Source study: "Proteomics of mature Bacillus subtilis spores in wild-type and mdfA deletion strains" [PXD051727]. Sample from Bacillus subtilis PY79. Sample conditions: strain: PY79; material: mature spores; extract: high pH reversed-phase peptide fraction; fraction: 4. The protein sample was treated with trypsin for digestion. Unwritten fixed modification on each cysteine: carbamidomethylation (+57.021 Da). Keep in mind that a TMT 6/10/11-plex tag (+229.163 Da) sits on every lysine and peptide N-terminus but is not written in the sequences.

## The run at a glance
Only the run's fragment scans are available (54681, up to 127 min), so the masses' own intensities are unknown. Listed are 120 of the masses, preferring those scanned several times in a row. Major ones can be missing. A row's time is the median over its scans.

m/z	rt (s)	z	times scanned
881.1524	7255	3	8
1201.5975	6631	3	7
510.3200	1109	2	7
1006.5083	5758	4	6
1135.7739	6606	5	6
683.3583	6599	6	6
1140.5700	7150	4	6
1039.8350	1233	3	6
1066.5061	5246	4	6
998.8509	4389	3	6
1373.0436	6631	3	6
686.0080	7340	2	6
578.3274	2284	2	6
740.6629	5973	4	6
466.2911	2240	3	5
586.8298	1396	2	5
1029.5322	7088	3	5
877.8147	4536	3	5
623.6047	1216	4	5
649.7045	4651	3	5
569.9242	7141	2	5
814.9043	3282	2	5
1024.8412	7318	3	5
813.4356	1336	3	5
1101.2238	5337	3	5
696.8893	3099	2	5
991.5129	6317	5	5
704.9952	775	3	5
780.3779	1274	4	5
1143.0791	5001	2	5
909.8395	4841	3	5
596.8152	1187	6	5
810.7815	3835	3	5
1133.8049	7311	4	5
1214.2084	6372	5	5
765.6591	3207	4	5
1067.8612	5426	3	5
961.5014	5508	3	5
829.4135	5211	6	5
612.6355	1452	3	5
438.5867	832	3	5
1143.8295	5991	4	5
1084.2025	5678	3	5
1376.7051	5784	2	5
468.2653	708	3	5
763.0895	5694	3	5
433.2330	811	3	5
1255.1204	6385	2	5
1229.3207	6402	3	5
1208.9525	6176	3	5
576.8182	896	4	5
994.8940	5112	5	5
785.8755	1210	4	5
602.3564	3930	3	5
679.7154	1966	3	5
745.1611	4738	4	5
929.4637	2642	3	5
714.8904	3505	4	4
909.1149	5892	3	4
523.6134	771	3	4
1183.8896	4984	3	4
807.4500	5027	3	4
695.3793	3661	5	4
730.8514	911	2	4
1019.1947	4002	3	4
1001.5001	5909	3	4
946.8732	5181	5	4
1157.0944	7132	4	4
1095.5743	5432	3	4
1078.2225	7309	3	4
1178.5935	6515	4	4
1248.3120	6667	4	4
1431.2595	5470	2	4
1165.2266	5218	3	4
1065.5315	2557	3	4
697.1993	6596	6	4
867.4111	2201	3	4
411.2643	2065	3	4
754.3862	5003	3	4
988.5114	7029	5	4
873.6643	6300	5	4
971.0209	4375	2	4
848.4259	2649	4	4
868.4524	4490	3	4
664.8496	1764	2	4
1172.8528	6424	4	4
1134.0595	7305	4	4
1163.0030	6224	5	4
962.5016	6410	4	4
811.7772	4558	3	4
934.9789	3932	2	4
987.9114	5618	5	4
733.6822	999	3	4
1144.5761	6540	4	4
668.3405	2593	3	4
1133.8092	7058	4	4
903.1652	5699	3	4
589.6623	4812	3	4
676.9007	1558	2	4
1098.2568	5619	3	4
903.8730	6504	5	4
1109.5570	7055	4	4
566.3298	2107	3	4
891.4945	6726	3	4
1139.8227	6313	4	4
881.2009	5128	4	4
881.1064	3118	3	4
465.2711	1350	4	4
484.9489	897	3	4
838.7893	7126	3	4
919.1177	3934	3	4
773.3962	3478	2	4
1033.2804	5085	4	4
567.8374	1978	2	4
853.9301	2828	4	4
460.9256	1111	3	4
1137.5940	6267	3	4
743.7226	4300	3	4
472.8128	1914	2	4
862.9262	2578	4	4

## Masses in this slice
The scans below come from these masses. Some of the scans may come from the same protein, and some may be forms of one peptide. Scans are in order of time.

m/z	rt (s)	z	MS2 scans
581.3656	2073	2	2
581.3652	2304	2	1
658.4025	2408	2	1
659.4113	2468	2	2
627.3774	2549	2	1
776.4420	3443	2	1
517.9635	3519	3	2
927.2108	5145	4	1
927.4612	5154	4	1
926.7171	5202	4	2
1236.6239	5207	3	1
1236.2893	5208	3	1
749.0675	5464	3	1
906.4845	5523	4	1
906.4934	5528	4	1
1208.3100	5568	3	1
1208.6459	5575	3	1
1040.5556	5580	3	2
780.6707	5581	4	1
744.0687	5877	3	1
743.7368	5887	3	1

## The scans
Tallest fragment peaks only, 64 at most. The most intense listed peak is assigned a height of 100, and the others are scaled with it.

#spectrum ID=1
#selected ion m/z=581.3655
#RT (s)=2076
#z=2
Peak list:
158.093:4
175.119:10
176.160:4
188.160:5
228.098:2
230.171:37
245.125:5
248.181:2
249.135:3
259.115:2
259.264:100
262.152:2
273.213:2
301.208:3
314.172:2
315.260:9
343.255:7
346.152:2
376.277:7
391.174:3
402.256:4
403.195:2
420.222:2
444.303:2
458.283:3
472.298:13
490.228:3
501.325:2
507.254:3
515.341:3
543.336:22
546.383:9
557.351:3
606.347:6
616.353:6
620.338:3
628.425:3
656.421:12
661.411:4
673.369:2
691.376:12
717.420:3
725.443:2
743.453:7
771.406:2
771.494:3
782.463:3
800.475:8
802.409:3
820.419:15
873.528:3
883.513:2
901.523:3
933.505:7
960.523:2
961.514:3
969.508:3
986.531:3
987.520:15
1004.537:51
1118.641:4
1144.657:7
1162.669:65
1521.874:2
Match: ATVDGLK - 0.90
From: D-alanyl-D-alanine carboxypeptidase DacA (dacA, P08750)
Fragment assignments:
| m/z | ion |
|---|---|
| 230.171 | intact tag |
| 273.213 | a1 |
| 301.208 | b1 |
| 376.277 | y1 |
| 402.256 | b2 |
| 501.325 | b3 |
| 546.383 | y3 |
| 616.353 | b4 |
| 661.411 | y4 |
| 673.369 | b5 |
| 743.453 | y5-NH3 |

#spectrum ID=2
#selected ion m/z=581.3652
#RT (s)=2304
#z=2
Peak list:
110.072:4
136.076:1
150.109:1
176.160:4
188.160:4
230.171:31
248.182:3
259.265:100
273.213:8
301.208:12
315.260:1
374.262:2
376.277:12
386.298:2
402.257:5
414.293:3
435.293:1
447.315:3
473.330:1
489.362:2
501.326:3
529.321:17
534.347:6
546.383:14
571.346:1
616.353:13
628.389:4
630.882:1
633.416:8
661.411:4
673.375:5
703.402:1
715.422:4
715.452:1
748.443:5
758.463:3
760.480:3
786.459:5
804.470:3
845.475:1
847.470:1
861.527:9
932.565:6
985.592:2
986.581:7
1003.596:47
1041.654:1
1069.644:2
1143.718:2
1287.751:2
Same precursor as scan 1, but 4 min later. Shared peaks include scan 1's b1, b2, b3, b4, b5, y1, y3 and y4.
Match: ATVDGLK - 0.99
From: D-alanyl-D-alanine carboxypeptidase DacA (dacA, P08750)
Fragment assignments:
| m/z | ion |
|---|---|
| 230.171 | intact tag |
| 273.213 | a1 |
| 301.208 | b1 |
| 374.262 | a2 |
| 376.277 | y1 |
| 402.257 | b2 |
| 473.330 | a3 |
| 489.362 | y2 |
| 501.326 | b3 |
| 546.383 | y3 |
| 616.353 | b4 |
| 661.411 | y4 |
| 673.375 | b5 |
| 758.463 | a6 |
| 760.480 | y5 |
| 786.459 | b6 |
| 861.527 | y6 |

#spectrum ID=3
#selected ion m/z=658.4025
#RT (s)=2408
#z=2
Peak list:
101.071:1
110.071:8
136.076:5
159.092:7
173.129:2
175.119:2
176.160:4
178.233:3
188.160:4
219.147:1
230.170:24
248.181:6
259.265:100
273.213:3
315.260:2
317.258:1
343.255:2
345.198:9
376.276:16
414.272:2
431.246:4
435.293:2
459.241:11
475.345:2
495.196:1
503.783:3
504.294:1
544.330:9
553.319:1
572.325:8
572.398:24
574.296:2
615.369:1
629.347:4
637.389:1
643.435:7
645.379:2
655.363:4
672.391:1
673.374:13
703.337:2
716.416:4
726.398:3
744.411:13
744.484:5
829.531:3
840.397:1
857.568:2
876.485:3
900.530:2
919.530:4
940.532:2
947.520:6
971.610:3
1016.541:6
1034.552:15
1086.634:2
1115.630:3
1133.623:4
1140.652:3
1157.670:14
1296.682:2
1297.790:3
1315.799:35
Match: DNLTAPVK - 0.99
From: D-alanyl-D-alanine carboxypeptidase DacA (dacA, P08750)
Fragment assignments:
| m/z | ion |
|---|---|
| 230.170 | intact tag |
| 345.198 | b1 |
| 376.276 | y1 |
| 431.246 | a2 |
| 459.241 | b2 |
| 475.345 | y2 |
| 544.330 | a3 |
| 572.325 | b3 |
| 572.398 | y3 |
| 643.435 | y4 |
| 645.379 | a4 |
| 655.363 | b4-H2O |
| 673.374 | b4 |
| 716.416 | a5 |
| 726.398 | b5-H2O |
| 744.411 | b5 |
| 744.484 | y5 |
| 857.568 | y6 |
| 940.532 | b7 |
| 971.610 | y7 |
| 1315.799 | precursor |

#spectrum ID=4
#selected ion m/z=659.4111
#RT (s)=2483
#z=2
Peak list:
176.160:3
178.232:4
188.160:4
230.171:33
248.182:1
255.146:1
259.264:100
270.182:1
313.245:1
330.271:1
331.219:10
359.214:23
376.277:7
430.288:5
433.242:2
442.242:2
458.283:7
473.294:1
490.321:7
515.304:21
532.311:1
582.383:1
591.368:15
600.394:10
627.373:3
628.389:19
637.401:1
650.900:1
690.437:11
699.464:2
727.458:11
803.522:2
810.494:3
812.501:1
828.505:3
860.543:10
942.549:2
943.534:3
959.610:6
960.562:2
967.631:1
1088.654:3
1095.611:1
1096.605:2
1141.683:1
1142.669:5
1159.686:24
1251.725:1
Match: EVGIVTNK - 0.99
From: D-alanyl-D-alanine carboxypeptidase DacA (dacA, P08750)
Fragment assignments:
| m/z | ion |
|---|---|
| 230.171 | intact tag |
| 270.182 | VGI internal |
| 331.219 | a1 |
| 359.214 | b1 |
| 376.277 | y1 |
| 430.288 | a2 |
| 458.283 | b2 |
| 473.294 | y2-NH3 |
| 490.321 | y2 |
| 515.304 | b3 |
| 591.368 | y3 |
| 600.394 | a4 |
| 628.389 | b4 |
| 650.900 | precursor-NH3^2+ |
| 690.437 | y4 |
| 699.464 | a5 |
| 727.458 | b5 |
| 803.522 | y5 |
| 810.494 | b6-H2O |
| 828.505 | b6 |
| 860.543 | y6 |
| 942.549 | b7 |
| 959.610 | y7 |

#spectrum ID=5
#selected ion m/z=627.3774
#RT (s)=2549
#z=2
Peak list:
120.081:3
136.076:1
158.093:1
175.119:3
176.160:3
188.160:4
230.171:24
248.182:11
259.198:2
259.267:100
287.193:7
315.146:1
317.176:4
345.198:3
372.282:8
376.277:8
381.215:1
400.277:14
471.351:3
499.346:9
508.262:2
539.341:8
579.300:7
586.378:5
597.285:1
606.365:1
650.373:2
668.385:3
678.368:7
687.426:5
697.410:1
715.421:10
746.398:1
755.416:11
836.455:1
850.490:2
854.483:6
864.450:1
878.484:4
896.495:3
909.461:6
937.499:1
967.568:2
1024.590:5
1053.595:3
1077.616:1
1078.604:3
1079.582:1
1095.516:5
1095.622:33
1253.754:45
Match: GLVSEYK - 0.99
From: D-alanyl-D-alanine carboxypeptidase DacA (dacA, P08750)
Fragment assignments:
| m/z | ion |
|---|---|
| 136.076 | immonium Y |
| 230.171 | intact tag |
| 259.198 | a1 |
| 287.193 | b1 |
| 372.282 | a2 |
| 376.277 | y1 |
| 400.277 | b2 |
| 471.351 | a3 |
| 499.346 | b3 |
| 539.341 | y2 |
| 586.378 | b4 |
| 650.373 | y3-H2O |
| 668.385 | y3 |
| 687.426 | a5 |
| 697.410 | b5-H2O |
| 715.421 | b5 |
| 755.416 | y4 |
| 850.490 | a6 |
| 854.483 | y5 |
| 878.484 | b6 |
| 967.568 | y6 |
| 1253.754 | precursor |

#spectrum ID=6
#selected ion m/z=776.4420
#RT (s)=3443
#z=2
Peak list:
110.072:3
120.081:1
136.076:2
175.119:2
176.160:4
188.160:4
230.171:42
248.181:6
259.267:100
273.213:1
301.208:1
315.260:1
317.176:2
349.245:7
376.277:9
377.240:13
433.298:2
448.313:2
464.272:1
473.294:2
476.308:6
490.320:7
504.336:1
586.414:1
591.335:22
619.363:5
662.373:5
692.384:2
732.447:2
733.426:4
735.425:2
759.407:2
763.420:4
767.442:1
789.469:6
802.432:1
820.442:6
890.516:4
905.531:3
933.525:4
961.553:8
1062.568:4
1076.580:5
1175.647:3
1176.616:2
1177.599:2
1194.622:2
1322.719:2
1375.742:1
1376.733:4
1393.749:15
Match: FVN[+0.9840]ATGLENK - 0.99
From: D-alanyl-D-alanine carboxypeptidase DacA (dacA, P08750)
Fragment assignments:
| m/z | ion |
|---|---|
| 120.081 | immonium F |
| 230.171 | intact tag |
| 349.245 | a1 |
| 376.277 | y1 |
| 377.240 | b1 |
| 448.313 | a2 |
| 473.294 | y2-NH3 |
| 476.308 | b2 |
| 490.320 | y2 |
| 591.335 | b3 |
| 619.363 | y3 |
| 662.373 | b4 |
| 732.447 | y4 |
| 735.425 | a5 |
| 763.420 | b5 |
| 767.442 | precursor-H2O^2+ |
| 789.469 | y5 |
| 802.432 | b6-H2O |
| 820.442 | b6 |
| 890.516 | y6 |
| 905.531 | a7 |
| 933.525 | b7 |
| 961.553 | y7 |
| 1062.568 | b8 |
| 1076.580 | y8 |
| 1175.647 | y9 |
| 1176.616 | b9 |

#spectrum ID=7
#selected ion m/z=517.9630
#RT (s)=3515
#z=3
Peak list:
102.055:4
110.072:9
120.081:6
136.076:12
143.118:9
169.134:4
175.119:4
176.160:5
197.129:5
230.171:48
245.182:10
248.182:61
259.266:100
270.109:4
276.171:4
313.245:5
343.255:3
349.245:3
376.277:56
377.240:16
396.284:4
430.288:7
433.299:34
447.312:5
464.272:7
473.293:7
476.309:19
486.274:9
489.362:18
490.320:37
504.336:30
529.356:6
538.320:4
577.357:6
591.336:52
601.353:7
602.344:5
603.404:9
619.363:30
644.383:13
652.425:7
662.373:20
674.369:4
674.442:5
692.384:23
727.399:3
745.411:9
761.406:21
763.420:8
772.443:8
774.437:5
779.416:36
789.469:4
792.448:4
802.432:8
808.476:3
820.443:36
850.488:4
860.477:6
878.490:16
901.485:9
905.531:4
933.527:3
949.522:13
The same neutral mass as scan 6, in a different charge state. The peaks in common include that scan's b4, b5, b6, b7, y1, y2, y3 and y5.
Match: FVN[+0.9840]ATGLENK - 0.99
From: D-alanyl-D-alanine carboxypeptidase DacA (dacA, P08750)
Fragment assignments:
| m/z | ion |
|---|---|
| 102.055 | immonium E |
| 120.081 | immonium F |
| 230.171 | intact tag |
| 349.245 | a1 |
| 376.277 | y1 |
| 377.240 | b1 |
| 473.293 | y2-NH3 |
| 476.309 | b2 |
| 490.320 | y2 |
| 591.336 | b3 |
| 601.353 | y3-H2O |
| 619.363 | y3 |
| 662.373 | b4 |
| 745.411 | b5-H2O |
| 763.420 | b5 |
| 772.443 | y5-NH3 |
| 789.469 | y5 |
| 792.448 | a6 |
| 802.432 | b6-H2O |
| 820.443 | b6 |
| 905.531 | a7 |
| 933.527 | b7 |

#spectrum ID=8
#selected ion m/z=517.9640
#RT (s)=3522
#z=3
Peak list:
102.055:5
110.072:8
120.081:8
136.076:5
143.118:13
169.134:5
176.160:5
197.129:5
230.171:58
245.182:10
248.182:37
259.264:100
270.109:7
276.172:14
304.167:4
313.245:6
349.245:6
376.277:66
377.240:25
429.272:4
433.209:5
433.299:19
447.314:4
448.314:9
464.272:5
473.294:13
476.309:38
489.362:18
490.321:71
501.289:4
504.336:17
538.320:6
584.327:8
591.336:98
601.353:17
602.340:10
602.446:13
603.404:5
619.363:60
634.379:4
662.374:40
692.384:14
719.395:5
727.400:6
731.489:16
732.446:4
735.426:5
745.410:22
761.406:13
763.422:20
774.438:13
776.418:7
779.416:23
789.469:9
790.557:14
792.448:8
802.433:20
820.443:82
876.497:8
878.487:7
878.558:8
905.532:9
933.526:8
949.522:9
Same neutral mass as scan 6, at another charge. The peaks in common include scan 6's b5, b6, b7, y1, y2, y3, y4 and y5.
Match: FVN[+0.9840]ATGLENK - 0.99
From: D-alanyl-D-alanine carboxypeptidase DacA (dacA, P08750)
Fragment assignments:
| m/z | ion |
|---|---|
| 102.055 | immonium E |
| 120.081 | immonium F |
| 230.171 | intact tag |
| 349.245 | a1 |
| 376.277 | y1 |
| 377.240 | b1 |
| 448.314 | a2 |
| 473.294 | y2-NH3 |
| 476.309 | b2 |
| 490.321 | y2 |
| 591.336 | b3 |
| 601.353 | y3-H2O |
| 602.340 | y3-NH3 |
| 619.363 | y3 |
| 634.379 | a4 |
| 662.374 | b4 |
| 732.446 | y4 |
| 735.426 | a5 |
| 745.410 | b5-H2O |
| 763.422 | b5 |
| 789.469 | y5 |
| 792.448 | a6 |
| 802.433 | b6-H2O |
| 820.443 | b6 |
| 905.532 | a7 |
| 933.526 | b7 |

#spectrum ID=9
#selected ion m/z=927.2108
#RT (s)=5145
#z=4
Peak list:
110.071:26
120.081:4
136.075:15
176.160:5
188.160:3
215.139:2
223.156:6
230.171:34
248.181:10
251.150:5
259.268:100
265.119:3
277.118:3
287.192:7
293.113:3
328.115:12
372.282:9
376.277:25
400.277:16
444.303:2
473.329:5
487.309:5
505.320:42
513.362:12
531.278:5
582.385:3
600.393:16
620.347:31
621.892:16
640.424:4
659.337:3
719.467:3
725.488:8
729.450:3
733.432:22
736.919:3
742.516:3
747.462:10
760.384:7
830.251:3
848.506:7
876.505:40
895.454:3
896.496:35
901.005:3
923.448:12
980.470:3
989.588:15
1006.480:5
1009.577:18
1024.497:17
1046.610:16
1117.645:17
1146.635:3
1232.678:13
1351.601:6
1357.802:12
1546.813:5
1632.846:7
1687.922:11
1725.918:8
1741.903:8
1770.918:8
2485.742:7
Match: WN[+0.9840]QTYTPDDYVYEISQDN[+0.9840]SLSNVPLRK - 0.95
From: a variant or close relative of D-alanyl-D-alanine carboxypeptidase DacA (dacA, P08750)
Fragment assignments:
| m/z | ion |
|---|---|
| 136.075 | immonium Y |
| 230.171 | intact tag |
| 376.277 | y1 |
| 531.278 | b2 |
| 621.892 | y9^2+ |
| 659.337 | b3 |
| 725.488 | y4-NH3 |
| 736.919 | y11^2+ |
| 742.516 | y4 |
| 760.384 | b4 |
| 895.454 | a5 |
| 901.005 | y14^2+ |
| 923.448 | b5 |
| 1006.480 | b6-H2O |
| 1024.497 | b6 |
| 1351.601 | b9 |
| 1357.802 | y10 |
| 1687.922 | y13 |

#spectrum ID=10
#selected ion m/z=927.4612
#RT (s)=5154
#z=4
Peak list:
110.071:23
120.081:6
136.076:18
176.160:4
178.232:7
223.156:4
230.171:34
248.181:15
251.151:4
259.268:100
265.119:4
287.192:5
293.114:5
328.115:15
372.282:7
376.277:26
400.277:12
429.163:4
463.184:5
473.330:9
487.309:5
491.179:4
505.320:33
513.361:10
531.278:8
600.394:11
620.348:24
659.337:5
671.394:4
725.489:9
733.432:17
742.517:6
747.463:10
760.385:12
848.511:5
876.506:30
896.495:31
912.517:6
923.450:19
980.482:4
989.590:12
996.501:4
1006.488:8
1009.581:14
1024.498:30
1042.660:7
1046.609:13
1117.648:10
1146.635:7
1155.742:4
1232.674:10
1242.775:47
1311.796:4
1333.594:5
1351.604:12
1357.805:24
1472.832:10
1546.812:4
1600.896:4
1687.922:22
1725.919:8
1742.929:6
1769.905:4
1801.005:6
Match: WDQTYTPDDYVYEISQDN[+0.9840]SLSNVPLRK at M+1 - 0.85
From: D-alanyl-D-alanine carboxypeptidase DacA (dacA, P08750)
Fragment assignments:
| m/z | ion |
|---|---|
| 136.076 | immonium Y |
| 230.171 | intact tag |
| 328.115 | PDD internal |
| 376.277 | y1 |
| 429.163 | TPDD internal |
| 491.179 | PDDY internal |
| 531.278 | b2 |
| 659.337 | b3 |
| 725.489 | y4-NH3 |
| 742.517 | y4 |
| 760.385 | b4 |
| 923.450 | b5 |
| 996.501 | a6 |
| 1006.488 | b6-H2O |
| 1024.498 | b6 |
| 1042.660 | y7 |
| 1155.742 | y8 |
| 1242.775 | y9 |
| 1333.594 | b9-H2O |
| 1351.604 | b9 |
| 1357.805 | y10 |
| 1472.832 | y11 |
| 1600.896 | y12 |
| 1687.922 | y13 |
| 1801.005 | y14 |

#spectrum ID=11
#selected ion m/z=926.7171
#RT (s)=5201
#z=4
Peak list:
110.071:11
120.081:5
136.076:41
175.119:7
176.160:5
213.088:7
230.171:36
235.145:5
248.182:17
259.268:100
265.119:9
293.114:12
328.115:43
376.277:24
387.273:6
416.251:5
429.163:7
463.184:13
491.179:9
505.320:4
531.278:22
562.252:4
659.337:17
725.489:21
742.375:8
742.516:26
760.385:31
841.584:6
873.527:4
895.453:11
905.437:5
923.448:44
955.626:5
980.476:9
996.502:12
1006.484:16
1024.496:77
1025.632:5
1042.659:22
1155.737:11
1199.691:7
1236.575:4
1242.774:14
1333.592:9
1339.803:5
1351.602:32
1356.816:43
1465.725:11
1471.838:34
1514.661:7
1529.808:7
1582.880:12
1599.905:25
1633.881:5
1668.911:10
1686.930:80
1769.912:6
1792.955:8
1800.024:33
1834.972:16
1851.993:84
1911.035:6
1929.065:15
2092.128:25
Match: WNQTYTPDDYVYEISQDNSLSNVPLRK - 0.90
From: a variant or close relative of D-alanyl-D-alanine carboxypeptidase DacA (dacA, P08750)
Fragment assignments:
| m/z | ion |
|---|---|
| 136.076 | immonium Y |
| 213.088 | PD internal |
| 230.171 | intact tag |
| 265.119 | TY internal |
| 293.114 | YE internal |
| 328.115 | PDD internal |
| 376.277 | y1 |
| 416.251 | b1 |
| 429.163 | TPDD internal |
| 491.179 | PDDY internal |
| 725.489 | y4-NH3 |
| 742.375 | b4-NH3 |
| 742.516 | y4 |
| 841.584 | y5 |
| 905.437 | b5-NH3 |
| 955.626 | y6 |
| 1006.484 | b6-NH3 |
| 1025.632 | y7-NH3 |
| 1042.659 | y7 |
| 1155.737 | y8 |
| 1242.774 | y9 |
| 1333.592 | b9-NH3 |
| 1339.803 | y10-NH3 |
| 1356.816 | y10 |
| 1471.838 | y11 |
| 1582.880 | y12-NH3 |
| 1599.905 | y12 |
| 1686.930 | y13 |
| 1800.024 | y14 |
| 1929.065 | y15 |
| 2092.128 | y16 |

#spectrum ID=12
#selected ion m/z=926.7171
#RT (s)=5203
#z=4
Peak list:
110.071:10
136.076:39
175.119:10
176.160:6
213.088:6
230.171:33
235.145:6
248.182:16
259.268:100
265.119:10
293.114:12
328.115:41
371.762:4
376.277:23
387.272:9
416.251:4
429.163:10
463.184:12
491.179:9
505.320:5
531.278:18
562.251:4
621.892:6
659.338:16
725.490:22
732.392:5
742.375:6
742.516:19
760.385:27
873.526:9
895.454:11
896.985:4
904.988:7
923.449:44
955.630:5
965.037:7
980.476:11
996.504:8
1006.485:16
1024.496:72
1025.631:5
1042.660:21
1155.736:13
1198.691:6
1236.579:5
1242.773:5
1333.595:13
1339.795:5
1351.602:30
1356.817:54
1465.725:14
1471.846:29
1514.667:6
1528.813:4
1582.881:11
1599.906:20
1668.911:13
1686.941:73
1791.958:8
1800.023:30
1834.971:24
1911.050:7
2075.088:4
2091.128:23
Same precursor as scan 11 and at about the same time. Recurring here: scan 11's y7, y8, y9, y10, y11, y12, y13 and y14.
Match: WNQTYTPDDYVYEISQDNSLSNVPLRK - 0.90
From: a variant or close relative of D-alanyl-D-alanine carboxypeptidase DacA (dacA, P08750)
Fragment assignments:
| m/z | ion |
|---|---|
| 136.076 | immonium Y |
| 213.088 | PD internal |
| 230.171 | intact tag |
| 265.119 | TY internal |
| 293.114 | YE internal |
| 328.115 | PDD internal |
| 371.762 | y4^2+ |
| 376.277 | y1 |
| 416.251 | b1 |
| 429.163 | TPDD internal |
| 491.179 | PDDY internal |
| 621.892 | y9^2+ |
| 725.490 | y4-NH3 |
| 742.375 | b4-NH3 |
| 742.516 | y4 |
| 955.630 | y6 |
| 965.037 | y15^2+ |
| 1006.485 | b6-NH3 |
| 1025.631 | y7-NH3 |
| 1042.660 | y7 |
| 1155.736 | y8 |
| 1242.773 | y9 |
| 1333.595 | b9-NH3 |
| 1339.795 | y10-NH3 |
| 1356.817 | y10 |
| 1471.846 | y11 |
| 1582.881 | y12-NH3 |
| 1599.906 | y12 |
| 1686.941 | y13 |
| 1800.023 | y14 |
| 1911.050 | y15-H2O |
| 2075.088 | y16-NH3 |

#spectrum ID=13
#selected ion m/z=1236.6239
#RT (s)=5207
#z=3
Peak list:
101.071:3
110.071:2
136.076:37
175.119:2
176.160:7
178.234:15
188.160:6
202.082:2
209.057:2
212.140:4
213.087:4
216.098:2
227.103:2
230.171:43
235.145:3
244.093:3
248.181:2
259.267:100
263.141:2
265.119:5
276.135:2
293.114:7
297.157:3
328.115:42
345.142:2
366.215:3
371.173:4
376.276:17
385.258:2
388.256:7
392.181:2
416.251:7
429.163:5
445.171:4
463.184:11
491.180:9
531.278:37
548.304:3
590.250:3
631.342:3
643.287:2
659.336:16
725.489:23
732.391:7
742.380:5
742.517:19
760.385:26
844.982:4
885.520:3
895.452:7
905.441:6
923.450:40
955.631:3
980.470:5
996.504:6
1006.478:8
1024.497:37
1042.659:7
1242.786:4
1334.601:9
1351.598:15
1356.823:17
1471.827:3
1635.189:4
Match: WDQTYTPDDYVYEISQDNSLSNVPLRK at M+3 - 0.98
From: D-alanyl-D-alanine carboxypeptidase DacA (dacA, P08750)
Fragment assignments:
| m/z | ion |
|---|---|
| 101.071 | immonium Q |
| 136.076 | immonium Y |
| 202.082 | NS internal |
| 213.087 | PD internal |
| 216.098 | SQ internal |
| 230.171 | intact tag |
| 235.145 | YV-CO internal |
| 244.093 | DQ internal |
| 263.141 | YV internal |
| 265.119 | TY internal |
| 293.114 | YE internal |
| 328.115 | PDD internal |
| 345.142 | DQT internal |
| 376.276 | y1 |
| 388.256 | a1 |
| 392.181 | VYE internal |
| 416.251 | b1 |
| 429.163 | TPDD internal |
| 445.171 | SQDN internal |
| 491.180 | PDDY internal |
| 531.278 | b2 |
| 590.250 | PDDYV internal |
| 631.342 | a3 |
| 659.336 | b3 |
| 725.489 | y4-NH3 |
| 732.391 | a4 |
| 742.380 | b4-H2O |
| 742.517 | y4 |
| 760.385 | b4 |
| 895.452 | a5 |
| 905.441 | b5-H2O |
| 923.450 | b5 |
| 955.631 | y6 |
| 996.504 | a6 |
| 1006.478 | b6-H2O |
| 1024.497 | b6 |
| 1042.659 | y7 |
| 1242.786 | y9 |
| 1351.598 | b9 |
| 1356.823 | y10 |

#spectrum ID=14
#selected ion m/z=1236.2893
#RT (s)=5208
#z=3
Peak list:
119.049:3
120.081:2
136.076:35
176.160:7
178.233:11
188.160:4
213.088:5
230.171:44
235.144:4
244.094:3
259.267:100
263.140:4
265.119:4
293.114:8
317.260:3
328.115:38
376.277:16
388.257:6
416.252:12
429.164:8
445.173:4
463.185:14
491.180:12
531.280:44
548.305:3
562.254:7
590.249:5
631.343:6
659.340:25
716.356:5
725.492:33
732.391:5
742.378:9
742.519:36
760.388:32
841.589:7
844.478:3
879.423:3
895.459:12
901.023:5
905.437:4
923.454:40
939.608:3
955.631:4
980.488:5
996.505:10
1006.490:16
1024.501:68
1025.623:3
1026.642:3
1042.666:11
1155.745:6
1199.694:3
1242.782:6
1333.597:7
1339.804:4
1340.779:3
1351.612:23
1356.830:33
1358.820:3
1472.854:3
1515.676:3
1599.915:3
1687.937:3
Match: WDQTYTPDDYVYEISQDNSLSNVPLRK at M+2 - 0.90 or WDQTYTPDDYVYEISQ[+0.9840]DNSLSNVPLRK at M+1 - 0.05
Either deamidation, or the instrument picked a heavier isotope.
From: D-alanyl-D-alanine carboxypeptidase DacA (dacA, P08750)
Fragment assignments (best match):
| m/z | ion |
|---|---|
| 136.076 | immonium Y |
| 213.088 | PD internal |
| 230.171 | intact tag |
| 235.144 | YV-CO internal |
| 244.094 | DQ internal |
| 263.140 | YV internal |
| 265.119 | TY internal |
| 293.114 | YE internal |
| 328.115 | PDD internal |
| 376.277 | y1 |
| 388.257 | a1 |
| 416.252 | b1 |
| 429.164 | TPDD internal |
| 445.173 | SQDN internal |
| 491.180 | PDDY internal |
| 531.280 | b2 |
| 590.249 | PDDYV internal |
| 631.343 | a3 |
| 659.340 | b3 |
| 725.492 | y4-NH3 |
| 732.391 | a4 |
| 742.378 | b4-H2O |
| 742.519 | y4 |
| 760.388 | b4 |
| 841.589 | y5 |
| 895.459 | a5 |
| 905.437 | b5-H2O |
| 923.454 | b5 |
| 955.631 | y6 |
| 996.505 | a6 |
| 1006.490 | b6-H2O |
| 1024.501 | b6 |
| 1042.666 | y7 |
| 1155.745 | y8 |
| 1242.782 | y9 |
| 1333.597 | b9-H2O |
| 1339.804 | y10-NH3 |
| 1351.612 | b9 |
| 1356.830 | y10 |
| 1599.915 | y12 |

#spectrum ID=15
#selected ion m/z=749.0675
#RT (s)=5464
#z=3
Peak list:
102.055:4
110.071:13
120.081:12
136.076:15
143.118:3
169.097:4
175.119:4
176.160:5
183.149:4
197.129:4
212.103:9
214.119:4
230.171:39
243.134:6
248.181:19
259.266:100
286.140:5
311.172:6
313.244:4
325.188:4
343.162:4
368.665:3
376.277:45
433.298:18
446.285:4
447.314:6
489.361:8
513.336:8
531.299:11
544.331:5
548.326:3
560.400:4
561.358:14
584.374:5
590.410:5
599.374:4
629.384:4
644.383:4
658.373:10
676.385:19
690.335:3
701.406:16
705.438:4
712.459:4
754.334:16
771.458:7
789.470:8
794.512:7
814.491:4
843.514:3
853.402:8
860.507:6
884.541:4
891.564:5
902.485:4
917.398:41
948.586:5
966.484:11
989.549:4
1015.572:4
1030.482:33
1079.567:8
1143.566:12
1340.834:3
Match: M[+15.9949]M[+15.9949]TEYLLLEAIDQGK - 0.99
From: D-alanyl-D-alanine carboxypeptidase DacA (dacA, P08750)
Fragment assignments:
| m/z | ion |
|---|---|
| 102.055 | immonium E |
| 136.076 | immonium Y |
| 230.171 | intact tag |
| 376.277 | y1 |
| 433.298 | y2 |
| 544.331 | y3-NH3 |
| 561.358 | y3 |
| 658.373 | y4-H2O |
| 676.385 | y4 |
| 690.335 | b4-CH4SO |
| 754.334 | b4 |
| 771.458 | y5-H2O |
| 789.470 | y5 |
| 853.402 | b5-CH4SO |
| 860.507 | y6 |
| 917.398 | b5 |
| 966.484 | b6-CH4SO |
| 989.549 | y7 |
| 1030.482 | b6 |
| 1079.567 | b7-CH4SO |
| 1143.566 | b7 |

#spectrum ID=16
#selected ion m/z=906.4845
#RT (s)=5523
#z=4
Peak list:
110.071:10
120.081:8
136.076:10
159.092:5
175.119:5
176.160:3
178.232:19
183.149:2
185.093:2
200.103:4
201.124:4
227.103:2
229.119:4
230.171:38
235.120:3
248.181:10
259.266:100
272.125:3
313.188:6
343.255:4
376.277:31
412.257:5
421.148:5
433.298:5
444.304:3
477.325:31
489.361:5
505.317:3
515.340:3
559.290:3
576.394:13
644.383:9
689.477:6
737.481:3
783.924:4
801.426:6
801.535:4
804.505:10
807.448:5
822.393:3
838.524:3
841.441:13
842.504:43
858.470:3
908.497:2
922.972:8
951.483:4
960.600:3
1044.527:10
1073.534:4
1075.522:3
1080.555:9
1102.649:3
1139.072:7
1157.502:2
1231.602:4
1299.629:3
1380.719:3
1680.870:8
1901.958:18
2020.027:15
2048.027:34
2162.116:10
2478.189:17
Match: LTAEYTGDEKDYGFLNSDLAGVDLVTK at M+1 - 0.75 or LTAEYTGDEKDYGFLN[+0.9840]SDLAGVDLVTK - 0.20
Either deamidation, or the instrument picked a heavier isotope.
From: D-alanyl-D-alanine carboxypeptidase DacA (dacA, P08750)
Fragment assignments (best match):
| m/z | ion |
|---|---|
| 120.081 | immonium F |
| 136.076 | immonium Y |
| 230.171 | intact tag |
| 272.125 | GVD internal |
| 343.255 | b1 |
| 376.277 | y1 |
| 444.304 | b2 |
| 477.325 | y2 |
| 515.340 | b3 |
| 576.394 | y3 |
| 644.383 | b4 |
| 689.477 | y4 |
| 783.924 | b10^2+ |
| 804.505 | y5 |
| 807.448 | b5 |
| 841.441 | b11^2+ |
| 908.497 | b6 |
| 922.972 | b12^2+ |
| 951.483 | b13^2+ |
| 960.600 | y7 |
| 1901.958 | b13 |
| 2162.116 | b15 |

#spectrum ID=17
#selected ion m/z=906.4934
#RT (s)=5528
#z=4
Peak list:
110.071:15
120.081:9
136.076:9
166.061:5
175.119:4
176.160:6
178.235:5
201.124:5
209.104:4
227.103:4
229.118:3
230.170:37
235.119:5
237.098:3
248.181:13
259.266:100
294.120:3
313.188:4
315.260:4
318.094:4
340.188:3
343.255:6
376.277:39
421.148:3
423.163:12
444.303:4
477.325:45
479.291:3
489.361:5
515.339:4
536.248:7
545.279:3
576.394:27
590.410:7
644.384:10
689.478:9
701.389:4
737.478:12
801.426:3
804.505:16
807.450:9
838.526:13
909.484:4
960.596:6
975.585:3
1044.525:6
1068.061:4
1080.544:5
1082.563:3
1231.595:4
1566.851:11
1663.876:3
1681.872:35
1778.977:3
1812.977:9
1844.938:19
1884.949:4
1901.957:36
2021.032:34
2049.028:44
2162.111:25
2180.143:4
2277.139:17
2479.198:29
Match: LTAEYTGDEKDYGFLNSNLAGVDLVTK at M+2 - 0.75 or LTAEYTGDEKDYGFLNSDLAGVDLVTK at M+1 - 0.15
Different peptides fit this precursor.
From: a variant or close relative of D-alanyl-D-alanine carboxypeptidase DacA (dacA, P08750), if the peptide is right
Fragment assignments (best match):
| m/z | ion |
|---|---|
| 120.081 | immonium F |
| 136.076 | immonium Y |
| 201.124 | VT internal |
| 229.118 | DL internal |
| 230.170 | intact tag |
| 315.260 | a1 |
| 343.255 | b1 |
| 376.277 | y1 |
| 444.303 | b2 |
| 477.325 | y2 |
| 515.339 | b3 |
| 576.394 | y3 |
| 644.384 | b4 |
| 689.478 | y4 |
| 804.505 | y5 |
| 807.450 | b5 |
| 960.596 | y7 |
| 1080.544 | b8 |
| 1566.851 | b10 |
| 1663.876 | b11-H2O |
| 1681.872 | b11 |
| 1844.938 | b12 |
| 1901.957 | b13 |
| 2021.032 | a14 |
| 2049.028 | b14 |
| 2162.111 | b15 |

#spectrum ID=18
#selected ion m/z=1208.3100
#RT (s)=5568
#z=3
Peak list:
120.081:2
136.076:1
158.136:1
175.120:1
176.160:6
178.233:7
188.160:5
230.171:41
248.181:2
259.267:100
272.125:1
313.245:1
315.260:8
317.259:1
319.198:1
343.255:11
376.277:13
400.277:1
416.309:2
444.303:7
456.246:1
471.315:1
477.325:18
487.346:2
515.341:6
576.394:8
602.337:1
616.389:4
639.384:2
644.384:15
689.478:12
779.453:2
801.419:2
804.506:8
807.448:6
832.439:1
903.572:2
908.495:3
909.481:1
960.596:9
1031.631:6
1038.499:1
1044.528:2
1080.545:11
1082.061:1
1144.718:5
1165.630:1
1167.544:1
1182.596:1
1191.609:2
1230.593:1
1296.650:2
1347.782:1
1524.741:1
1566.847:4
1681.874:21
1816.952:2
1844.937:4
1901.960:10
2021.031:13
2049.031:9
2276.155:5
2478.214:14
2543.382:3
Match: LTAEYTGDEKDYGFLNSDLAGVDLVTK at M+1 - 0.95 or LTAEYTGDEKDYGFLN[+0.9840]SDLAGVDLVTK - 0.05
Either deamidation, or the instrument picked a heavier isotope.
From: D-alanyl-D-alanine carboxypeptidase DacA (dacA, P08750)
Fragment assignments (best match):
| m/z | ion |
|---|---|
| 120.081 | immonium F |
| 136.076 | immonium Y |
| 230.171 | intact tag |
| 272.125 | GVD internal |
| 315.260 | a1 |
| 343.255 | b1 |
| 376.277 | y1 |
| 416.309 | a2 |
| 444.303 | b2 |
| 477.325 | y2 |
| 487.346 | a3 |
| 515.341 | b3 |
| 576.394 | y3 |
| 602.337 | DEK internal |
| 616.389 | a4 |
| 644.384 | b4 |
| 689.478 | y4 |
| 779.453 | a5 |
| 804.506 | y5 |
| 807.448 | b5 |
| 832.439 | b11-H2O^2+ |
| 903.572 | y6 |
| 908.495 | b6 |
| 960.596 | y7 |
| 1031.631 | y8 |
| 1080.545 | b8 |
| 1144.718 | y9 |
| 1566.847 | b10 |
| 1681.874 | b11 |
| 1816.952 | a12 |
| 1844.937 | b12 |
| 1901.960 | b13 |
| 2021.031 | a14 |
| 2049.031 | b14 |
| 2276.155 | b16 |
| 2478.214 | b18 |

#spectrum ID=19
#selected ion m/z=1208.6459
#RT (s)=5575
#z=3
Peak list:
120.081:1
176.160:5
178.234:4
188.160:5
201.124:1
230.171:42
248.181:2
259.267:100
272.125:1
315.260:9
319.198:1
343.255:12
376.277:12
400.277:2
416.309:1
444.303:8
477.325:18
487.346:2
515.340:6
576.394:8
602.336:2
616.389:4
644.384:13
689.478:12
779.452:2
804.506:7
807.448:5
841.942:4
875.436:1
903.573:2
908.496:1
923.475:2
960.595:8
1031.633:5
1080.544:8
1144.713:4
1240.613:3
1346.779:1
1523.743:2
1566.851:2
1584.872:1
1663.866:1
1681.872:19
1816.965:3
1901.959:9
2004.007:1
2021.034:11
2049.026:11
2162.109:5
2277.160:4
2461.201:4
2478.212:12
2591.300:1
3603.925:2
Match: LTAEYTGDEKDYGFLNSDLAGVDLVTK at M+2 - 0.99
From: D-alanyl-D-alanine carboxypeptidase DacA (dacA, P08750)
Fragment assignments:
| m/z | ion |
|---|---|
| 120.081 | immonium F |
| 201.124 | VT internal |
| 230.171 | intact tag |
| 272.125 | GVD internal |
| 315.260 | a1 |
| 343.255 | b1 |
| 376.277 | y1 |
| 416.309 | a2 |
| 444.303 | b2 |
| 477.325 | y2 |
| 487.346 | a3 |
| 515.340 | b3 |
| 576.394 | y3 |
| 602.336 | DEK internal |
| 616.389 | a4 |
| 644.384 | b4 |
| 689.478 | y4 |
| 779.452 | a5 |
| 804.506 | y5 |
| 807.448 | b5 |
| 903.573 | y6 |
| 908.496 | b6 |
| 960.595 | y7 |
| 1031.633 | y8 |
| 1080.544 | b8 |
| 1144.713 | y9 |
| 1346.779 | y11 |
| 1566.851 | b10 |
| 1663.866 | b11-H2O |
| 1681.872 | b11 |
| 1901.959 | b13 |
| 2021.034 | a14 |
| 2049.026 | b14 |
| 2162.109 | b15 |
| 2461.201 | b18-NH3 |
| 2478.212 | b18 |
| 2591.300 | b19 |

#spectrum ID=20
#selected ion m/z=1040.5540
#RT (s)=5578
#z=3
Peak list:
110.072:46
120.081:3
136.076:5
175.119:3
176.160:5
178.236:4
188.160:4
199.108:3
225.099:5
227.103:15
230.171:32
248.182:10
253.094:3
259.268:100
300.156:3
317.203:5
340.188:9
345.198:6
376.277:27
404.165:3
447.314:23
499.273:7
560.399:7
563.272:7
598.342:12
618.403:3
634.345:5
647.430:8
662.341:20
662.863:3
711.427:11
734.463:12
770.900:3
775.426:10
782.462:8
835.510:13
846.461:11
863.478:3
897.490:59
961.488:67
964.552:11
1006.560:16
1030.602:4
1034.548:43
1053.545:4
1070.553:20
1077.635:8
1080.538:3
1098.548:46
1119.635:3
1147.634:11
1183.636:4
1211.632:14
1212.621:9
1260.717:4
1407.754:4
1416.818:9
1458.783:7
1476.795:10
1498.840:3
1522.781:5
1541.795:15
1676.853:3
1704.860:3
Match: DM[+15.9949]AVLADHLITDYPEILETSSIAK - 0.99
From: D-alanyl-D-alanine carboxypeptidase DacA (dacA, P08750)
Fragment assignments:
| m/z | ion |
|---|---|
| 110.072 | immonium H |
| 136.076 | immonium Y |
| 199.108 | PE-CO internal |
| 225.099 | DH-CO internal |
| 227.103 | PE internal |
| 230.171 | intact tag |
| 253.094 | DH internal |
| 300.156 | LAD internal |
| 317.203 | a1 |
| 340.188 | PEI internal |
| 345.198 | b1 |
| 376.277 | y1 |
| 447.314 | y2 |
| 499.273 | b3-CH4SO |
| 560.399 | y3 |
| 563.272 | b3 |
| 598.342 | b4-CH4SO |
| 634.345 | a4 |
| 647.430 | y4 |
| 662.341 | b4 |
| 662.863 | b10^2+ |
| 711.427 | b5-CH4SO |
| 734.463 | y5 |
| 770.900 | b12^2+ |
| 775.426 | b5 |
| 782.462 | b6-CH4SO |
| 835.510 | y6 |
| 846.461 | b6 |
| 897.490 | b7-CH4SO |
| 961.488 | b7 |
| 964.552 | y7 |
| 1034.548 | precursor-H2O^3+ |
| 1070.553 | a8 |
| 1077.635 | y8 |
| 1080.538 | b8-H2O |
| 1098.548 | b8 |
| 1147.634 | b9-CH4SO |
| 1183.636 | a9 |
| 1211.632 | b9 |
| 1260.717 | b10-CH4SO |
| 1407.754 | b11-H2O |
| 1416.818 | y11 |
| 1476.795 | b12-CH4SO |
| 1522.781 | b12-H2O |

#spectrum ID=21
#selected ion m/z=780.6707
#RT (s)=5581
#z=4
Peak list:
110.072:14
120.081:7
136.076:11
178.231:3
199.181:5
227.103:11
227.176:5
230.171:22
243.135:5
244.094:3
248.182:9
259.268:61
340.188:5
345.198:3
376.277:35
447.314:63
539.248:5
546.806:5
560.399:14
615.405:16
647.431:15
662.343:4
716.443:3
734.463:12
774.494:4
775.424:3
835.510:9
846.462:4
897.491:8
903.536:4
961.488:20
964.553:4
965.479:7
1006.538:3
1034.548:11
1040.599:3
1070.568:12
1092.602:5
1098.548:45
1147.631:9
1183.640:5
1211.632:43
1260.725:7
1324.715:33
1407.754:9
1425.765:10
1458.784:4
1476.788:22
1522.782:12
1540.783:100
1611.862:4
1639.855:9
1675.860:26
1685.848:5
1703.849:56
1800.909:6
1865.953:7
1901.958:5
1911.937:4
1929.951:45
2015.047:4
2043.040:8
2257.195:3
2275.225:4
Same neutral mass as scan 20, at another charge and at about the same time. Recurring here: scan 20's b9, y1, y2, y3, y4, y5, y6 and y7.
Match: DM[+15.9949]AVLADHLITDYPEILETSSIAK - 0.99
From: D-alanyl-D-alanine carboxypeptidase DacA (dacA, P08750)
Fragment assignments:
| m/z | ion |
|---|---|
| 110.072 | immonium H |
| 136.076 | immonium Y |
| 199.181 | LI-CO internal |
| 227.103 | PE internal |
| 227.176 | LI internal |
| 230.171 | intact tag |
| 243.135 | EI internal |
| 340.188 | PEI internal |
| 345.198 | b1 |
| 376.277 | y1 |
| 447.314 | y2 |
| 560.399 | y3 |
| 647.431 | y4 |
| 662.343 | b4 |
| 734.463 | y5 |
| 775.424 | b5 |
| 835.510 | y6 |
| 846.462 | b6 |
| 897.491 | b7-CH4SO |
| 961.488 | b7 |
| 964.553 | y7 |
| 965.479 | b15^2+ |
| 1034.548 | b8-CH4SO |
| 1098.548 | b8 |
| 1147.631 | b9-CH4SO |
| 1183.640 | a9 |
| 1211.632 | b9 |
| 1260.725 | b10-CH4SO |
| 1324.715 | b10 |
| 1407.754 | b11-H2O |
| 1425.765 | b11 |
| 1476.788 | b12-CH4SO |
| 1522.782 | b12-H2O |
| 1540.783 | b12 |
| 1639.855 | b13-CH4SO |
| 1675.860 | a13 |
| 1685.848 | b13-H2O |
| 1703.849 | b13 |
| 1800.909 | b14 |
| 1865.953 | b15-CH4SO |
| 1901.958 | a15 |
| 1911.937 | b15-H2O |
| 1929.951 | b15 |
| 2015.047 | a16 |
| 2043.040 | b16 |
| 2257.195 | y18-NH3 |

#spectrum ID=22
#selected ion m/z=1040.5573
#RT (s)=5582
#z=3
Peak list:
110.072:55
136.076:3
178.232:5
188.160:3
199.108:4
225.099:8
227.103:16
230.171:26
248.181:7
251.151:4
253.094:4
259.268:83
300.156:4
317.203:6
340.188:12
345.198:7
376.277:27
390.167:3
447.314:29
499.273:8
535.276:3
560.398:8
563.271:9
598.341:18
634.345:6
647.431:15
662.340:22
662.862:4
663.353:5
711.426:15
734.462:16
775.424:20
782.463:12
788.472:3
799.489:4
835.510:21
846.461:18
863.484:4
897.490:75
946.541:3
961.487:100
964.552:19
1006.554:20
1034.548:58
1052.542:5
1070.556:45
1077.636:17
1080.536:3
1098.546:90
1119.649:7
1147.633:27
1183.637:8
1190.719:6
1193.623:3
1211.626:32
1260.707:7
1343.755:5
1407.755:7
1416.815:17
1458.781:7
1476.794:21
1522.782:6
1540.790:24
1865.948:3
Same neutral mass as scan 21, at another charge and at about the same time. The peaks in common include scan 21's b12, y1, y2, y3, y4, y5, y6 and y7.
Match: DM[+15.9949]AVLADHLITDYPEILETSSIAK - 0.99
From: D-alanyl-D-alanine carboxypeptidase DacA (dacA, P08750)
Fragment assignments:
| m/z | ion |
|---|---|
| 110.072 | immonium H |
| 136.076 | immonium Y |
| 199.108 | PE-CO internal |
| 225.099 | DH-CO internal |
| 227.103 | PE internal |
| 230.171 | intact tag |
| 251.151 | HL internal |
| 253.094 | DH internal |
| 300.156 | LAD internal |
| 317.203 | a1 |
| 340.188 | PEI internal |
| 345.198 | b1 |
| 376.277 | y1 |
| 390.167 | YPE internal |
| 447.314 | y2 |
| 499.273 | b3-CH4SO |
| 535.276 | a3 |
| 560.398 | y3 |
| 563.271 | b3 |
| 598.341 | b4-CH4SO |
| 634.345 | a4 |
| 647.431 | y4 |
| 662.340 | b4 |
| 662.862 | b10^2+ |
| 711.426 | b5-CH4SO |
| 734.462 | y5 |
| 775.424 | b5 |
| 782.463 | b6-CH4SO |
| 835.510 | y6 |
| 846.461 | b6 |
| 897.490 | b7-CH4SO |
| 946.541 | y7-H2O |
| 961.487 | b7 |
| 964.552 | y7 |
| 1034.548 | precursor-H2O^3+ |
| 1070.556 | a8 |
| 1077.636 | y8 |
| 1080.536 | b8-H2O |
| 1098.546 | b8 |
| 1147.633 | b9-CH4SO |
| 1183.637 | a9 |
| 1190.719 | y9 |
| 1211.626 | b9 |
| 1407.755 | b11-H2O |
| 1416.815 | y11 |
| 1476.794 | b12-CH4SO |
| 1522.782 | b12-H2O |
| 1540.790 | b12 |
| 1865.948 | b15-CH4SO |

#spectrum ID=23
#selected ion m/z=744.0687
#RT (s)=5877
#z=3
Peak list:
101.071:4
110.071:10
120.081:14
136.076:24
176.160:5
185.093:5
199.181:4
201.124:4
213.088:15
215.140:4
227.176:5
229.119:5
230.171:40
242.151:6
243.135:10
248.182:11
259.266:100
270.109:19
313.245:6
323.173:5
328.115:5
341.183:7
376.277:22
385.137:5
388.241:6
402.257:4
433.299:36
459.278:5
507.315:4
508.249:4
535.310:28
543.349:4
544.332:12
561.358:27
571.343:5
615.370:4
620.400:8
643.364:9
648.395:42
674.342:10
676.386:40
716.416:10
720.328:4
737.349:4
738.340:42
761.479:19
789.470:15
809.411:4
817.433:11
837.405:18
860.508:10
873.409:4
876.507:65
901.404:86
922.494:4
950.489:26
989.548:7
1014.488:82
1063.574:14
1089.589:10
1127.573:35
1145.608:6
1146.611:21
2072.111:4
Match: M[+15.9949]MTEYLLLEAIDQGK at M+1 - 0.90
From: D-alanyl-D-alanine carboxypeptidase DacA (dacA, P08750)
Fragment assignments:
| m/z | ion |
|---|---|
| 101.071 | immonium Q |
| 136.076 | immonium Y |
| 199.181 | LL-CO internal |
| 201.124 | ID-CO internal |
| 215.140 | LE-CO internal |
| 227.176 | LL internal |
| 229.119 | ID internal |
| 230.171 | intact tag |
| 243.135 | LE internal |
| 376.277 | y1 |
| 433.299 | y2 |
| 508.249 | b2 |
| 543.349 | y3-H2O |
| 544.332 | y3-NH3 |
| 561.358 | y3 |
| 674.342 | b4-CH4SO |
| 676.386 | y4 |
| 720.328 | b4-H2O |
| 738.340 | b4 |
| 789.470 | y5 |
| 837.405 | b5-CH4SO |
| 860.508 | y6 |
| 873.409 | a5 |
| 901.404 | b5 |
| 950.489 | b6-CH4SO |
| 989.548 | y7 |
| 1014.488 | b6 |
| 1063.574 | b7-CH4SO |
| 1127.573 | b7 |

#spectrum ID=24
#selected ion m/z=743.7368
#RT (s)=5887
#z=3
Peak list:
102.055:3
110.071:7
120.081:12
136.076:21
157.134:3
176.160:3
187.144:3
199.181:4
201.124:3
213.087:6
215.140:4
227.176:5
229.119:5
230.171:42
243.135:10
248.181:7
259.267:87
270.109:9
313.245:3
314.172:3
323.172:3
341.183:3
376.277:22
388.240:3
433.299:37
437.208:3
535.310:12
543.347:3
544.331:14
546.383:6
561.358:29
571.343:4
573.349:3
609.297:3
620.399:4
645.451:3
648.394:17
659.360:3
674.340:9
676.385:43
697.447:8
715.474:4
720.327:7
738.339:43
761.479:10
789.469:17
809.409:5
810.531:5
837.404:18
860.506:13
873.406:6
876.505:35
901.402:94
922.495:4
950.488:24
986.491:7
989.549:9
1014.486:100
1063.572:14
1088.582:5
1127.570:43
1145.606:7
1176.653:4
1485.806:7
Compared with scan 15, the neutral mass is about 15.99 Da lighter. The peaks in common include scan 15's y1, y2, y3, y4, y5, y6 and y7. Shifted by that mass: that scan's b4 to 738.339, b5 to 901.402, b6 to 1014.486, b7 to 1127.570.
Match: MM[+15.9949]TEYLLLEAIDQGK - 0.60 or M[+15.9949]MTEYLLLEAIDQGK - 0.35
The doubt is over which residue is modified.
From: D-alanyl-D-alanine carboxypeptidase DacA (dacA, P08750)
Fragment assignments (best match):
| m/z | ion |
|---|---|
| 102.055 | immonium E |
| 136.076 | immonium Y |
| 199.181 | LL-CO internal |
| 201.124 | ID-CO internal |
| 215.140 | LE-CO internal |
| 227.176 | LL internal |
| 229.119 | ID internal |
| 230.171 | intact tag |
| 243.135 | LE internal |
| 314.172 | LEA internal |
| 376.277 | y1 |
| 433.299 | y2 |
| 543.347 | y3-H2O |
| 544.331 | y3-NH3 |
| 561.358 | y3 |
| 609.297 | b3 |
| 659.360 | y4-NH3 |
| 674.340 | b4-CH4SO |
| 676.385 | y4 |
| 720.327 | b4-H2O |
| 738.339 | b4 |
| 789.469 | y5 |
| 837.404 | b5-CH4SO |
| 860.506 | y6 |
| 873.406 | a5 |
| 901.402 | b5 |
| 950.488 | b6-CH4SO |
| 986.491 | a6 |
| 989.549 | y7 |
| 1014.486 | b6 |
| 1063.572 | b7-CH4SO |
| 1127.570 | b7 |
| 1176.653 | b8-CH4SO |

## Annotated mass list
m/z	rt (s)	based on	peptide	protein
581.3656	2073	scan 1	ATVDGLK	dacA
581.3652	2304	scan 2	ATVDGLK	dacA
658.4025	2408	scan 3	DNLTAPVK	dacA
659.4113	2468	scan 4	EVGIVTNK	dacA
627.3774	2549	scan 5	GLVSEYK	dacA
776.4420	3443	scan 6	FVN[+0.9840]ATGLENK	dacA
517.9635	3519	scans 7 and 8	FVN[+0.9840]ATGLENK	dacA
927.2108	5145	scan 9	WN[+0.9840]QTYTPDDYVYEISQDN[+0.9840]SLSNVPLRK	a variant or close relative of dacA
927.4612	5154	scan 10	WDQTYTPDDYVYEISQDN[+0.9840]SLSNVPLRK at M+1	dacA
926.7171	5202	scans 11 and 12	WNQTYTPDDYVYEISQDNSLSNVPLRK	a variant or close relative of dacA
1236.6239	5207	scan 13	WDQTYTPDDYVYEISQDNSLSNVPLRK at M+3	dacA
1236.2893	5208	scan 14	WDQTYTPDDYVYEISQDNSLSNVPLRK at M+2	dacA
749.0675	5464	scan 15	M[+15.9949]M[+15.9949]TEYLLLEAIDQGK	dacA
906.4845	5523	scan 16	LTAEYTGDEKDYGFLNSDLAGVDLVTK at M+1 (uncertain)	dacA
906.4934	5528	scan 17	LTAEYTGDEKDYGFLNSNLAGVDLVTK at M+2 (uncertain)	a variant or close relative of dacA, if the peptide is right
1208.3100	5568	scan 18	LTAEYTGDEKDYGFLNSDLAGVDLVTK at M+1	dacA
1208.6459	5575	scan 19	LTAEYTGDEKDYGFLNSDLAGVDLVTK at M+2	dacA
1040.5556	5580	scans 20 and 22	DM[+15.9949]AVLADHLITDYPEILETSSIAK	dacA
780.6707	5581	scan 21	DM[+15.9949]AVLADHLITDYPEILETSSIAK	dacA
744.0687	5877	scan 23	M[+15.9949]MTEYLLLEAIDQGK at M+1	dacA
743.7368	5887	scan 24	MM[+15.9949]TEYLLLEAIDQGK (site uncertain)	dacA

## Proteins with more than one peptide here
- Scans 1, 2, 3, 4, 5, 6, 7, 8, 9, 10, 11, 12, 13, 14, 15, 16, 18, 19, 20, 21, 22, 23 and 24: 10 peptides of D-alanyl-D-alanine carboxypeptidase DacA (dacA, P08750) or of its close relatives. Scan 17 may belong here too.